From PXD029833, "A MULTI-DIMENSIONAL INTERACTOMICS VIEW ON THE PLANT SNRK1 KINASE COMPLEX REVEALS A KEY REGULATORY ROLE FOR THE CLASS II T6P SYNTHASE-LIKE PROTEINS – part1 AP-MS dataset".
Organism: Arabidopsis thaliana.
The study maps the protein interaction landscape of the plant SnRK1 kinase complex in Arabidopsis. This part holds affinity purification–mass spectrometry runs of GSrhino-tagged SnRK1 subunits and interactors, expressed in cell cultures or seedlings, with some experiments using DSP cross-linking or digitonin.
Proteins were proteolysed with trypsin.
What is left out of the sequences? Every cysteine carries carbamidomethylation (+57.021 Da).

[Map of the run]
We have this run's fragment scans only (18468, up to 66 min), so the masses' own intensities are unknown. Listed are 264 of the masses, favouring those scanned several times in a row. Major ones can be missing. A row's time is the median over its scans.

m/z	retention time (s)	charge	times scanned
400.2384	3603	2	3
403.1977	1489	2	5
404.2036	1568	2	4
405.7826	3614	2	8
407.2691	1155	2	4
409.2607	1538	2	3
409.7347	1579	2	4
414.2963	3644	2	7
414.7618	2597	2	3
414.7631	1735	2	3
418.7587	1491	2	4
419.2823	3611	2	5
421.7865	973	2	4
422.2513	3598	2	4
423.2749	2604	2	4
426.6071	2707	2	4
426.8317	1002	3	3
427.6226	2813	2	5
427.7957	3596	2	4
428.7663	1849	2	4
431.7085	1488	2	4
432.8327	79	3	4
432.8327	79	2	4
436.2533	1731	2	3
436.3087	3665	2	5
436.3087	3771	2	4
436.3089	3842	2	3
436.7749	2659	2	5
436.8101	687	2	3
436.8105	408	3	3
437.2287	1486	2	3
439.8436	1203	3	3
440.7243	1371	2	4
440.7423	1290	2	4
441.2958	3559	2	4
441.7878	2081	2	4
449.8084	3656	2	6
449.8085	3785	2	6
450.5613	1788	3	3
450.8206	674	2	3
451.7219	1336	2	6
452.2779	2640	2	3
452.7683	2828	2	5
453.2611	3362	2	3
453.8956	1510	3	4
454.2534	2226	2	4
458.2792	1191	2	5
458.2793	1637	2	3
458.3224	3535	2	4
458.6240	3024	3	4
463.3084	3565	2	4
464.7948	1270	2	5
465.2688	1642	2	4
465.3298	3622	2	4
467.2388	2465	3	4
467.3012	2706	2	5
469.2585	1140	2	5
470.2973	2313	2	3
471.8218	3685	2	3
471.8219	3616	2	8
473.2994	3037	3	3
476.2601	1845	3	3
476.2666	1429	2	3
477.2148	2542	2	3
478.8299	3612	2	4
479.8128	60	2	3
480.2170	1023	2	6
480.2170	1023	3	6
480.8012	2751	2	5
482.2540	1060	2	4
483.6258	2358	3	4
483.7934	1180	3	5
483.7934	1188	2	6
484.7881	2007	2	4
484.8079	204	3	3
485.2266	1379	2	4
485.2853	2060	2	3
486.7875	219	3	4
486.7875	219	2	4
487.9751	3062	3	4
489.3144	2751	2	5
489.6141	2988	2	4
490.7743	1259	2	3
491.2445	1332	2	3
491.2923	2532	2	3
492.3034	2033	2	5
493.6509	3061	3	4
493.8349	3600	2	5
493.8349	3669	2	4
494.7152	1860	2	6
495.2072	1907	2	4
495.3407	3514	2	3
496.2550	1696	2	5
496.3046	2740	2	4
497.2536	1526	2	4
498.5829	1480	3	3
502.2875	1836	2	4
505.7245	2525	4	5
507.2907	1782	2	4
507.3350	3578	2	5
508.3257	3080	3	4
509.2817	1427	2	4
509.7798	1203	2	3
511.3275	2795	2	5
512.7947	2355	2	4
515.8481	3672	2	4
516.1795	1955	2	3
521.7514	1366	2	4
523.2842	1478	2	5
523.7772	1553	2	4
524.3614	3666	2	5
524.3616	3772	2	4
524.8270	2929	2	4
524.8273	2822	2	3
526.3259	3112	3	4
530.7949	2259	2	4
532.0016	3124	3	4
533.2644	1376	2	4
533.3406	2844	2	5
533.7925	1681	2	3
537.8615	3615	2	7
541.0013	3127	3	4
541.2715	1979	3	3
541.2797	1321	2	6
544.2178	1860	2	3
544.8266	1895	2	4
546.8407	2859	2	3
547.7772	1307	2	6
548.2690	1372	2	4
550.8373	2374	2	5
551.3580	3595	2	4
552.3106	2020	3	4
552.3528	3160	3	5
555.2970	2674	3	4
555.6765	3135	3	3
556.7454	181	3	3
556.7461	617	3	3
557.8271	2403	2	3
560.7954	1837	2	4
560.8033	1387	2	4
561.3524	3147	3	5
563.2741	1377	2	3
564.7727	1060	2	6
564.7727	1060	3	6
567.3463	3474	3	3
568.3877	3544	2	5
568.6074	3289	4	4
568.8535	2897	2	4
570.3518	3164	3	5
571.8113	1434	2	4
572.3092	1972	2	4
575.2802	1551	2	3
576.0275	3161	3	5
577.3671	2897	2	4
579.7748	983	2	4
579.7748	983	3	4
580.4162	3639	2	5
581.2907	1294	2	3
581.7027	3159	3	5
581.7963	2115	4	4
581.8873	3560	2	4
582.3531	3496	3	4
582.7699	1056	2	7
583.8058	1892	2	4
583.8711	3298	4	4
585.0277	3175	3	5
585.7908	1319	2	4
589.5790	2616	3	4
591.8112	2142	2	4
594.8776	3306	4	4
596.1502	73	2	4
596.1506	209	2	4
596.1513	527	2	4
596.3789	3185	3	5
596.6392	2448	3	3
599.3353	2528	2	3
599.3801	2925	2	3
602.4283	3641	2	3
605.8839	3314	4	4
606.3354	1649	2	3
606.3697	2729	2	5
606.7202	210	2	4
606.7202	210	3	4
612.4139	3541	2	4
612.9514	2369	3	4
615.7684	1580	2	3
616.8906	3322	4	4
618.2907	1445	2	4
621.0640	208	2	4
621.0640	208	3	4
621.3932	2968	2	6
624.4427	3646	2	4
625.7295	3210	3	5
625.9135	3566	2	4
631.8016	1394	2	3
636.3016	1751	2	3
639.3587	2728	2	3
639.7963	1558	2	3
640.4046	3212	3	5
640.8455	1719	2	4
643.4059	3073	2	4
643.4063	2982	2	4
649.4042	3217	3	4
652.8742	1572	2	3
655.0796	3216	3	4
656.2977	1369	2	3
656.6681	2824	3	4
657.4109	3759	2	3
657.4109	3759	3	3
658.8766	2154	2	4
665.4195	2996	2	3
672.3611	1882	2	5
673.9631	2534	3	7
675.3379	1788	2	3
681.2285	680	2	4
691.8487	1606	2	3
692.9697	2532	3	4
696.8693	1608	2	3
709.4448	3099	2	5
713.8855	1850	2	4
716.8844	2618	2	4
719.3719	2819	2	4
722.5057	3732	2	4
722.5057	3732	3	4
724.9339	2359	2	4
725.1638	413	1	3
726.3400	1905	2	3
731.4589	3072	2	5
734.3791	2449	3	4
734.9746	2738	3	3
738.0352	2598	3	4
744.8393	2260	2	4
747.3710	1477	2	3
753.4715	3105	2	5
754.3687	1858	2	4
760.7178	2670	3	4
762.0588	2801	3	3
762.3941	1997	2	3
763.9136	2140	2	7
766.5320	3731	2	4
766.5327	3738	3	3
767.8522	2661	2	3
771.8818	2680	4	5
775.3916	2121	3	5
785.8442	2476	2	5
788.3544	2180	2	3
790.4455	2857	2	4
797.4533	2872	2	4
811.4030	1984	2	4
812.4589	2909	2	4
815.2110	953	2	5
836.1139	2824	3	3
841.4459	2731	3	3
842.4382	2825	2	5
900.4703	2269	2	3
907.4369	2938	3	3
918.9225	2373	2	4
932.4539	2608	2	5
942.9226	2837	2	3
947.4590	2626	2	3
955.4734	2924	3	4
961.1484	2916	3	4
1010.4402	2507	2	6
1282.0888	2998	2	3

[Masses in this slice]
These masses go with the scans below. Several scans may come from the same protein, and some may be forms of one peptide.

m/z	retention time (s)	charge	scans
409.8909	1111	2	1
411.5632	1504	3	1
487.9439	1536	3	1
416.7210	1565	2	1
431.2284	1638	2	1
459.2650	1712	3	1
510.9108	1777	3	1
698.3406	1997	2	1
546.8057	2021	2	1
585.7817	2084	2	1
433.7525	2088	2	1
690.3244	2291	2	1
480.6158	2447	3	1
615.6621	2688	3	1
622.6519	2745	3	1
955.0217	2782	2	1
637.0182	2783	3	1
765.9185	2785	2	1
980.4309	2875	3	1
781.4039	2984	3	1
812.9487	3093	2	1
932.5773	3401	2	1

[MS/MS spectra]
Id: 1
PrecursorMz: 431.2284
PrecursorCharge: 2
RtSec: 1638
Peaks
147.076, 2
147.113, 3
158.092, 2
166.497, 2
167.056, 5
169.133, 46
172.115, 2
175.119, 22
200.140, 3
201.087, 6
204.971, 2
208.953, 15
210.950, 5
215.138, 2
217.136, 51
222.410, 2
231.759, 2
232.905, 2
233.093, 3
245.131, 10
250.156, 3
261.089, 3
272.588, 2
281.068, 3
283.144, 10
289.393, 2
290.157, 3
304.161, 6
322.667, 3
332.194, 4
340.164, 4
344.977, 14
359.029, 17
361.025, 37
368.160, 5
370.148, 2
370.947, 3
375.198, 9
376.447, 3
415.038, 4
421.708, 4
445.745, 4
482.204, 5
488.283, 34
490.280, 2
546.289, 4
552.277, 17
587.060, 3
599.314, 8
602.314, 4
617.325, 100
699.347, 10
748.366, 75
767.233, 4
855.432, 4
Candidates, best first: {"IMELAER": "99%"}
Ions assigned: 617.33 -> y5; 748.37 -> y6; 217.14 -> a2; 488.28 -> y4; 175.12 -> y1; 245.13 -> b2; 375.20 -> y3; 599.31 -> y5-H2O; 201.09 -> int(AE); 304.16 -> y2; 233.09 -> int(ME-CO); 261.09 -> int(ME); 158.09 -> y1-NH3

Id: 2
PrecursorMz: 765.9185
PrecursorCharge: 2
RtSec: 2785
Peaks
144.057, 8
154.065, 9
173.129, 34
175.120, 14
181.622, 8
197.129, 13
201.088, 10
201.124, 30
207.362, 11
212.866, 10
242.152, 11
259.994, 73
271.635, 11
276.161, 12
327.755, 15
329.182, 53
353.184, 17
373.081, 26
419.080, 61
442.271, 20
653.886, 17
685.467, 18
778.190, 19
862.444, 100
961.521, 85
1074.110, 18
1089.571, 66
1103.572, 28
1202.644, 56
Candidates, best first: {"SLQLQVSEMNLLR": "99%"}
Ions assigned: 862.44 -> y7; 961.52 -> y8; 1089.57 -> y9; 1202.64 -> y10; 329.18 -> b3; 173.13 -> a2; 201.12 -> b2; 442.27 -> b4; 175.12 -> y1; 242.15 -> int(LQ)

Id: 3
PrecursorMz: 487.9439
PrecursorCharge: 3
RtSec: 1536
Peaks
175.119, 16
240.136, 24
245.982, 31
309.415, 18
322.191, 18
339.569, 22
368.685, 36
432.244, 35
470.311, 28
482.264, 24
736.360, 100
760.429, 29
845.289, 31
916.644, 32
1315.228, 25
Candidates, best first: {"RLISQKPSTEFR": "90%"}
Ions assigned: 736.36 -> y6; 368.69 -> y6^2; 470.31 -> b4; 482.26 -> prec-NH3^3; 322.19 -> y2; 175.12 -> y1

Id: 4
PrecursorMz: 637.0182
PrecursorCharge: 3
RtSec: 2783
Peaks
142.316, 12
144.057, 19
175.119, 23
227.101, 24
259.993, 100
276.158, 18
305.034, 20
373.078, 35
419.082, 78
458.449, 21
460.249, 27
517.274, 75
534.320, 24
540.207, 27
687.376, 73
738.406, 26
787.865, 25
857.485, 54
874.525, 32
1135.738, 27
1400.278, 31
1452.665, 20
Candidates, best first: {"ATPEVATATPLGLGLGGLDR": "90%"}
Ions assigned: 517.27 -> y5; 687.38 -> y7; 857.49 -> y9; 460.25 -> y4; 534.32 -> y11^2; 175.12 -> y1

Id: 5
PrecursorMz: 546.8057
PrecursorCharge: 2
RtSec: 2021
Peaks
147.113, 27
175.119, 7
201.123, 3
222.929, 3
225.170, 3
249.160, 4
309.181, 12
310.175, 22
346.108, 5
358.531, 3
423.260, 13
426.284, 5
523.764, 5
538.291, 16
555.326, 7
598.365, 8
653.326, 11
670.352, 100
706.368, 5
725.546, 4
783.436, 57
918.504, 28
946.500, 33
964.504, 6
Candidates, best first: {"RIGVEDLYK": "99%"}
Ions assigned: 670.35 -> b6; 783.44 -> b7; 946.50 -> b8; 918.50 -> a8; 147.11 -> y1; 310.18 -> y2; 538.29 -> y4; 423.26 -> y3; 653.33 -> b6-NH3; 555.33 -> b5; 426.28 -> b4

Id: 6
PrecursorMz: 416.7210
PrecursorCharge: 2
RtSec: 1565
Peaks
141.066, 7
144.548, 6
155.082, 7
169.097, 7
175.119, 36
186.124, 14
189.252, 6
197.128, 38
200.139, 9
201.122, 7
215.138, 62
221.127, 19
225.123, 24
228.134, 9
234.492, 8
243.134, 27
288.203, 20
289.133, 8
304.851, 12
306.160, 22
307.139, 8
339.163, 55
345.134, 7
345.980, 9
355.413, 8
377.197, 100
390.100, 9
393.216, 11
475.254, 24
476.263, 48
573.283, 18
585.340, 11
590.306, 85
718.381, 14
Candidates, best first: {"ELNVAMR": "99%"}
Ions assigned: 377.20 -> y3; 590.31 -> y5; 215.14 -> a2; 339.16 -> b3-H2O; 476.26 -> y4; 175.12 -> y1; 243.13 -> b2; 225.12 -> b2-H2O; 306.16 -> y2; 573.28 -> y5-NH3; 228.13 -> int(LN); 200.14 -> int(LN-CO); 289.13 -> y2-NH3

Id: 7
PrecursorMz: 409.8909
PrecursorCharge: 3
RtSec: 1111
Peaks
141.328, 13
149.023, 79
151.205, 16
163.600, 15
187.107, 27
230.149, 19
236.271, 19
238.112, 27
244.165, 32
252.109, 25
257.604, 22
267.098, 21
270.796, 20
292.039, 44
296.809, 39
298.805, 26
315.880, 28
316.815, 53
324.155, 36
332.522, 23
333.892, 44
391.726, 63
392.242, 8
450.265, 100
Candidates, best first: unidentified

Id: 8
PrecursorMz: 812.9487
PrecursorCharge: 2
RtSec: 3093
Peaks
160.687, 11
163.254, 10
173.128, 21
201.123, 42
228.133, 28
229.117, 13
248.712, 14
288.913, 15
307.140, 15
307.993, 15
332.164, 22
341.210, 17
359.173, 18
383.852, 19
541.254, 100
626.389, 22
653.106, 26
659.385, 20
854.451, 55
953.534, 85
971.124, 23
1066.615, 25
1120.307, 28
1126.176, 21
Candidates, best first: {"SLMLNIVSLLPHCK": "99%"}
Ions assigned: 541.25 -> y4; 953.53 -> y8; 854.45 -> y7; 201.12 -> b2; 228.13 -> int(LN); 1066.62 -> y9; 332.16 -> b3; 173.13 -> a2; 359.17 -> int(MLN); 307.14 -> y2

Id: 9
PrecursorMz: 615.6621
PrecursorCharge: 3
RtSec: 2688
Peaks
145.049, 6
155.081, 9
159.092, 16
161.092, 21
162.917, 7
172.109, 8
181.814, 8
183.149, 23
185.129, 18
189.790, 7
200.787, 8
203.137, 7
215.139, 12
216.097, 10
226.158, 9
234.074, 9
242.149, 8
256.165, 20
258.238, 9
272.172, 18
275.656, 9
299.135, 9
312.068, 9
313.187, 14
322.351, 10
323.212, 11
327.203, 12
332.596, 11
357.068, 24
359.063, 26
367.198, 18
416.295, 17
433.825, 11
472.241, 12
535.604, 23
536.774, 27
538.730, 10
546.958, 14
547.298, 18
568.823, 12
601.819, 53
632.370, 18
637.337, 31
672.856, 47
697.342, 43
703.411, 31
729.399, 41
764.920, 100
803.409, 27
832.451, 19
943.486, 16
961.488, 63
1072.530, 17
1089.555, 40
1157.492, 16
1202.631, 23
Candidates, best first: {"TSQALAALQEEASELRK": "99%"}
Ions assigned: 764.92 -> y14^2; 961.49 -> y8; 601.82 -> y10^2; 672.86 -> y12^2; 729.40 -> y13^2; 1089.56 -> y9; 637.34 -> y11^2; 703.41 -> y6; 1202.63 -> y10; 161.09 -> a2; 256.17 -> int(ALA); 832.45 -> y7; 632.37 -> y5; 185.13 -> int(AL); 416.30 -> y3; 1072.53 -> y9-NH3; 943.49 -> y8-H2O; 313.19 -> int(QAL); 327.20 -> int(ALAA); 472.24 -> y8-H2O^2; 216.10 -> int(SQ); 299.14 -> b3-H2O; 242.15 -> int(LQ)

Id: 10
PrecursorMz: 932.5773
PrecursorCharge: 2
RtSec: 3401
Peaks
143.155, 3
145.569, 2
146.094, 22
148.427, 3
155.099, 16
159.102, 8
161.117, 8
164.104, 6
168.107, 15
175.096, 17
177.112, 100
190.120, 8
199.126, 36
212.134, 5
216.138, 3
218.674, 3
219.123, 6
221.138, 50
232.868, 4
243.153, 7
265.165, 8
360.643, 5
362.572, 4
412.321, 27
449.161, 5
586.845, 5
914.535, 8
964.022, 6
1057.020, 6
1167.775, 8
Candidates, best first: unassigned

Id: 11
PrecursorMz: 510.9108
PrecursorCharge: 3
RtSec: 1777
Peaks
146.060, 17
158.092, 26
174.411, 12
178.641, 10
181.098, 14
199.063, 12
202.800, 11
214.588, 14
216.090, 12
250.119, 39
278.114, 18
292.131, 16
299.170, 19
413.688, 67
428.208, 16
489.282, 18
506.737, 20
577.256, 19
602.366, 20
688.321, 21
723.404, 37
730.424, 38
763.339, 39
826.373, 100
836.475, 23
Candidates, best first: {"NYQISVPHNESDK": "90%"}
Ions assigned: 826.37 -> y7; 413.69 -> y7^2; 250.12 -> a2; 688.32 -> b6-NH3; 506.74 -> y9^2; 278.11 -> b2; 292.13 -> int(YQ)

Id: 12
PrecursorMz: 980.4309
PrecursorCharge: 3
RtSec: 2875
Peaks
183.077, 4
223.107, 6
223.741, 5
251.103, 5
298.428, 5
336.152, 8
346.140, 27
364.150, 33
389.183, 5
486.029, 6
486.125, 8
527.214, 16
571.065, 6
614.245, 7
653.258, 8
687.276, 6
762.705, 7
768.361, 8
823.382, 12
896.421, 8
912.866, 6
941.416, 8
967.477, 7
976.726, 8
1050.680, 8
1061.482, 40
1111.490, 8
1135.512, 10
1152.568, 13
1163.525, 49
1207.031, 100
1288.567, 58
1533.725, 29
Candidates, best first: {"[Acetyl]-ASYYSGFLGCEEPHFLESCSLCRK": "90%"}
Ions assigned: 1207.03 -> y20^2; 1288.57 -> y21^2; 1163.53 -> y19^2; 1061.48 -> y17^2; 364.15 -> b3; 1533.73 -> y12; 346.14 -> b3-H2O; 527.21 -> b4; 1152.57 -> y9; 823.38 -> y6; 1135.51 -> y9-NH3; 336.15 -> a3; 653.26 -> b6-H2O; 896.42 -> y14^2; 614.25 -> b5; 223.11 -> int(SY-CO); 251.10 -> int(SY); 183.08 -> b2-H2O

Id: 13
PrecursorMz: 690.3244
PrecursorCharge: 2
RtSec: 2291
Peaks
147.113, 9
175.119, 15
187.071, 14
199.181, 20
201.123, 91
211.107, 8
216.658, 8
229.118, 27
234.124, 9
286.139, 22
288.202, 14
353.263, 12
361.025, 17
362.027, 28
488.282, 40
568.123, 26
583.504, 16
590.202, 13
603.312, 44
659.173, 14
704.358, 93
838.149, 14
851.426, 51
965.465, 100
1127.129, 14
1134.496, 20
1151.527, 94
Candidates, best first: {"DLGENFTDAEIR": "99%"}
Ions assigned: 965.47 -> y8; 1151.53 -> y10; 704.36 -> y6; 201.12 -> a2; 851.43 -> y7; 603.31 -> y5; 488.28 -> y4; 229.12 -> b2; 286.14 -> b3; 1134.50 -> y10-NH3; 175.12 -> y1; 187.07 -> int(GE); 288.20 -> y2; 211.11 -> b2-H2O

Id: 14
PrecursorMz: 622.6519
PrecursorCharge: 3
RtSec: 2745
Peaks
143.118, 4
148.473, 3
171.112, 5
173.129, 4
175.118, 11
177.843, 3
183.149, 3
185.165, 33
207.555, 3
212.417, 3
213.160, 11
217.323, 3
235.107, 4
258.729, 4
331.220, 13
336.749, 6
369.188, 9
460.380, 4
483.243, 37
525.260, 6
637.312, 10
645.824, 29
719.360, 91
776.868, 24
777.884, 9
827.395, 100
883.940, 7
Candidates, best first: {"VLTDFPIDLDQYDRR": "99%"}
Ions assigned: 827.40 -> y13^2; 719.36 -> y11^2; 483.24 -> y7^2; 185.17 -> a2; 645.82 -> y10^2; 776.87 -> y12^2; 331.22 -> y2; 175.12 -> y1; 213.16 -> b2; 637.31 -> y10-NH3^2; 369.19 -> y5^2; 883.94 -> y14^2

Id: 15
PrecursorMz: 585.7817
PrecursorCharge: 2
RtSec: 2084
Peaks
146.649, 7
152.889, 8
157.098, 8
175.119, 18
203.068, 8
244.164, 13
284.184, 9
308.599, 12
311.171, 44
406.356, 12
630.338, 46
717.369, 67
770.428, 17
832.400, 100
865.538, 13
Candidates, best first: {"[Gln->pyro-Glu]-QAGVDSPNMLR": "90%"}
Ions assigned: 832.40 -> y7; 717.37 -> y6; 630.34 -> y5; 175.12 -> y1; 203.07 -> int(DS); 157.10 -> int(GV)

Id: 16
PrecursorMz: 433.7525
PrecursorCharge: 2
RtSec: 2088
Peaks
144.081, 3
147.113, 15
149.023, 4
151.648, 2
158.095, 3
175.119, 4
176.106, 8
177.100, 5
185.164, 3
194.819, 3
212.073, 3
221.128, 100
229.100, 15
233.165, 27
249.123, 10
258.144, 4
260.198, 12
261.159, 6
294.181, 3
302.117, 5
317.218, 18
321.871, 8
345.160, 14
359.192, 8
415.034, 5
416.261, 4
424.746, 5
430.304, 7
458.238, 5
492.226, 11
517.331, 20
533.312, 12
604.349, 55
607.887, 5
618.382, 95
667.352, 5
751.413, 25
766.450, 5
Candidates, best first: {"TFTSLGLK": "99%"}
Ions assigned: 221.13 -> a2; 618.38 -> y6; 517.33 -> y5; 317.22 -> y3; 147.11 -> y1; 260.20 -> y2; 249.12 -> b2; 359.19 -> int(TSLG); 430.30 -> y4; 424.75 -> prec-H2O^2; 258.14 -> int(SLG)

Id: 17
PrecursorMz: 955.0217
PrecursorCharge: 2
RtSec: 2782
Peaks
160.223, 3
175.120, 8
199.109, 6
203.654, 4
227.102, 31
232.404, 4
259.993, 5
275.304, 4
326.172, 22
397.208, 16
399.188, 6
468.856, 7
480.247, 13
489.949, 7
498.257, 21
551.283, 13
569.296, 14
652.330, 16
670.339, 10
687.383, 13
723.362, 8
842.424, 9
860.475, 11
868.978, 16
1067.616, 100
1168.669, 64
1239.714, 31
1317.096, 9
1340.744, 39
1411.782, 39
Candidates, best first: {"ATPEVATATPLGLGLGGLDR": "90%"}
Ions assigned: 1067.62 -> y11; 1168.67 -> y12; 1340.74 -> y14; 1411.78 -> y15; 1239.71 -> y13; 227.10 -> int(PE); 326.17 -> int(PEV); 498.26 -> b5; 652.33 -> b7-H2O; 868.98 -> y18^2; 397.21 -> int(PEVA); 569.30 -> b6; 687.38 -> y7; 551.28 -> b6-H2O; 480.25 -> b5-H2O; 860.48 -> y18-NH3^2; 670.34 -> b7; 842.42 -> b9; 723.36 -> b8-H2O; 175.12 -> y1; 399.19 -> b4; 199.11 -> int(TP)

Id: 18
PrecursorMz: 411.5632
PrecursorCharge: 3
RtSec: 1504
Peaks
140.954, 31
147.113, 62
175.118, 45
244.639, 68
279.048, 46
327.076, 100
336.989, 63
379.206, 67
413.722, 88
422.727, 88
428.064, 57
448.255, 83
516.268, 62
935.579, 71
Candidates, best first: {"HQLHLQSIEK": "90%"}
Ions assigned: 413.72 -> b7-H2O^2; 422.73 -> b7^2; 379.21 -> b3; 516.27 -> b4; 147.11 -> y1

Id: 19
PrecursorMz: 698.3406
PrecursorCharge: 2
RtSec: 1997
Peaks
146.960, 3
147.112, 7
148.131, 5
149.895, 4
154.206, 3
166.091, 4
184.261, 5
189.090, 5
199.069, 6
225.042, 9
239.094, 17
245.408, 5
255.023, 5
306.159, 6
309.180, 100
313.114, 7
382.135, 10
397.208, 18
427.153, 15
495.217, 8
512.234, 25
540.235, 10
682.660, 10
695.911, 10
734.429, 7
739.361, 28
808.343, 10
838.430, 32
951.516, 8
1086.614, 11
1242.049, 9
Candidates, best first: {"ESNNLVNIN[Deamidated]SYK": "98%"}
Ions assigned: 838.43 -> y7; 739.36 -> y6; 512.23 -> y4; 397.21 -> y3; 427.15 -> b4-H2O; 540.24 -> b5-H2O; 951.52 -> y8; 313.11 -> b3-H2O; 147.11 -> y1; 199.07 -> b2-H2O

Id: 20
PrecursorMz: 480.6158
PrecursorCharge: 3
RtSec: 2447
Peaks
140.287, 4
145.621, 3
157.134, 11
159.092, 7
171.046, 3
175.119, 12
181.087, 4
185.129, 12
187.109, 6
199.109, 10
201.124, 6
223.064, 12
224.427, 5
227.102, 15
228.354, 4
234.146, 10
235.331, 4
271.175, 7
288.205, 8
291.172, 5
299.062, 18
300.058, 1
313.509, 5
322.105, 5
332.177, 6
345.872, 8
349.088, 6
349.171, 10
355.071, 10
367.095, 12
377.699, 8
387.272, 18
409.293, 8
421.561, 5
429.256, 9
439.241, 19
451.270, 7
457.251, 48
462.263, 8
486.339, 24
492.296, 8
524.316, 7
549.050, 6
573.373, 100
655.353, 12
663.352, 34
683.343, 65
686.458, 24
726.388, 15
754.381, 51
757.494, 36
Candidates, best first: {"RGAATPEALSVVLR": "99%"}
Ions assigned: 573.37 -> y5; 683.34 -> b7; 754.38 -> b8; 457.25 -> b5; 757.49 -> y7; 686.46 -> y6; 486.34 -> y4; 439.24 -> b5-H2O; 387.27 -> y3; 227.10 -> int(PE); 726.39 -> a8; 175.12 -> y1; 185.13 -> int(AL); 655.35 -> a7; 157.13 -> int(AL-CO); 199.11 -> int(TP); 429.26 -> a5; 492.30 -> y9^2; 288.21 -> y2; 377.70 -> b8^2; 271.18 -> y2-NH3; 187.11 -> int(SV); 201.12 -> int(LS)

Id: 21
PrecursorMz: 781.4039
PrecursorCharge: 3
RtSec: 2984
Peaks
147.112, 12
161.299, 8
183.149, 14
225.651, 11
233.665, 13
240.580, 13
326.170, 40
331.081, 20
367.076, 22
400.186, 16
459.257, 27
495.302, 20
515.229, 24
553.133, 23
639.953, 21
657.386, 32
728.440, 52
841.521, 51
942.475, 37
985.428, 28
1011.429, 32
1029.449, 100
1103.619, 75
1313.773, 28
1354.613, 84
Candidates, best first: {"[Gln->pyro-Glu]-QMTMRPEATPLDFLIRPQSK": "90%"}
Ions assigned: 1029.45 -> b9; 1354.61 -> b12; 1103.62 -> y9; 728.44 -> y6; 841.52 -> y7; 326.17 -> int(PLD); 942.48 -> b16^2; 657.39 -> y11^2; 1011.43 -> b9-H2O; 1313.77 -> y11; 459.26 -> y4; 515.23 -> b9^2; 495.30 -> int(IRPQ); 147.11 -> y1

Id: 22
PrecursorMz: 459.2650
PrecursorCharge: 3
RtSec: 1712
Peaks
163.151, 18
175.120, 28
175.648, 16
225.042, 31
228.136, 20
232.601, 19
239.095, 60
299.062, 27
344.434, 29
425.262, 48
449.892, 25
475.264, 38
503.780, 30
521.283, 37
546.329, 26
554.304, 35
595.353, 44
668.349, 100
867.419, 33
Candidates, best first: {"KQIGPALNEHLR": "99%"}
Ions assigned: 668.35 -> y5; 425.26 -> y3; 595.35 -> b6; 475.26 -> y8^2; 554.30 -> y4; 503.78 -> y9^2; 175.12 -> y1; 228.14 -> int(LN)

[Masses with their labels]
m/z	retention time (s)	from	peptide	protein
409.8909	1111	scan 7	not assigned	-
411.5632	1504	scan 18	HQLHLQSIEK	NUA
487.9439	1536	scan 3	RLISQKPSTEFR	NUA
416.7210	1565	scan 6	ELNVAMR	CML20 (or a close relative)
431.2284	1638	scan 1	IMELAER	Large ribosomal subunit protein bL12 C-terminal domain-containing protein (A0A384L0Y5)
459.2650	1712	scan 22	KQIGPALNEHLR	Large ribosomal subunit protein bL12 C-terminal domain-containing protein (A0A384L0Y5)
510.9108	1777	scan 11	NYQISVPHNESDK	BRIX1-2 (or a close relative)
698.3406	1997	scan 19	ESNNLVNIN[Deamidated]SYK	RPL28C
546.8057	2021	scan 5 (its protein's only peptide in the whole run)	RIGVEDLYK	rRNA-processing protein FYV7 (A0A178V3M5) (rests on one peptide)
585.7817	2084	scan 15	[Gln->pyro-Glu]-QAGVDSPNMLR	Ubiquitin-like domain-containing protein (Q9FH07)
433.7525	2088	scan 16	TFTSLGLK	Large ribosomal subunit protein bL12 C-terminal domain-containing protein (A0A384L0Y5)
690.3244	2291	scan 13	DLGENFTDAEIR	CML20
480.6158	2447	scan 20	RGAATPEALSVVLR	Ubiquitin-like domain-containing protein (Q9FH07)
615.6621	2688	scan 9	TSQALAALQEEASELRK	NUA
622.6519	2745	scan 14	VLTDFPIDLDQYDRR	IWS1
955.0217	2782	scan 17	ATPEVATATPLGLGLGGLDR	Ubiquitin-like domain-containing protein (Q9FH07)
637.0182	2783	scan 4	ATPEVATATPLGLGLGGLDR	Ubiquitin-like domain-containing protein (Q9FH07)
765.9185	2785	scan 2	SLQLQVSEMNLLR	NUA
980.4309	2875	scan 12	[Acetyl]-ASYYSGFLGCEEPHFLESCSLCRK	FLZ3
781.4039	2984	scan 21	[Gln->pyro-Glu]-QMTMRPEATPLDFLIRPQSK	IWS1
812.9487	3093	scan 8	SLMLNIVSLLPHCK	BRIX1-2
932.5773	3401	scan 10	not assigned	-

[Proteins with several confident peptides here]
- Scans 1, 16 and 22: 3 peptides of Large ribosomal subunit protein bL12 C-terminal domain-containing protein (At3g06040, A0A384L0Y5). These scans cover residues 60-66, 76-87 and 140-147 of its 186 residues.
- Scans 2, 3, 9 and 18: 4 peptides of Nuclear-pore anchor (NUA, A4GSN8). These scans cover residues 97-106, 1105-1121, 1266-1278 and 1685-1696 of its 2093 residues.
- Scans 4, 15, 17 and 20: 3 peptides of Ubiquitin-like domain-containing protein (Q9FH07). These scans cover residues 318-331, 639-658 and 745-755 of its 902 residues.
- Scans 6 and 13: 2 peptides of Probable calcium-binding protein CML20 (CML20, O82659). These scans cover residues 47-53 and 127-138 of its 169 residues. 1 of the peptides could also come from a close relative.
- Scans 8 and 11: 2 peptides of Ribosome biogenesis protein BRX1 homolog 2 (BRIX1-2, Q9C928). These scans cover residues 73-86 and 217-229 of its 320 residues. 1 of the peptides could also come from a close relative.
- Scans 14 and 21: 2 peptides of Protein IWS1 homolog 1 (IWS1, F4ICK8). These scans cover residues 313-327 and 430-449 of its 502 residues.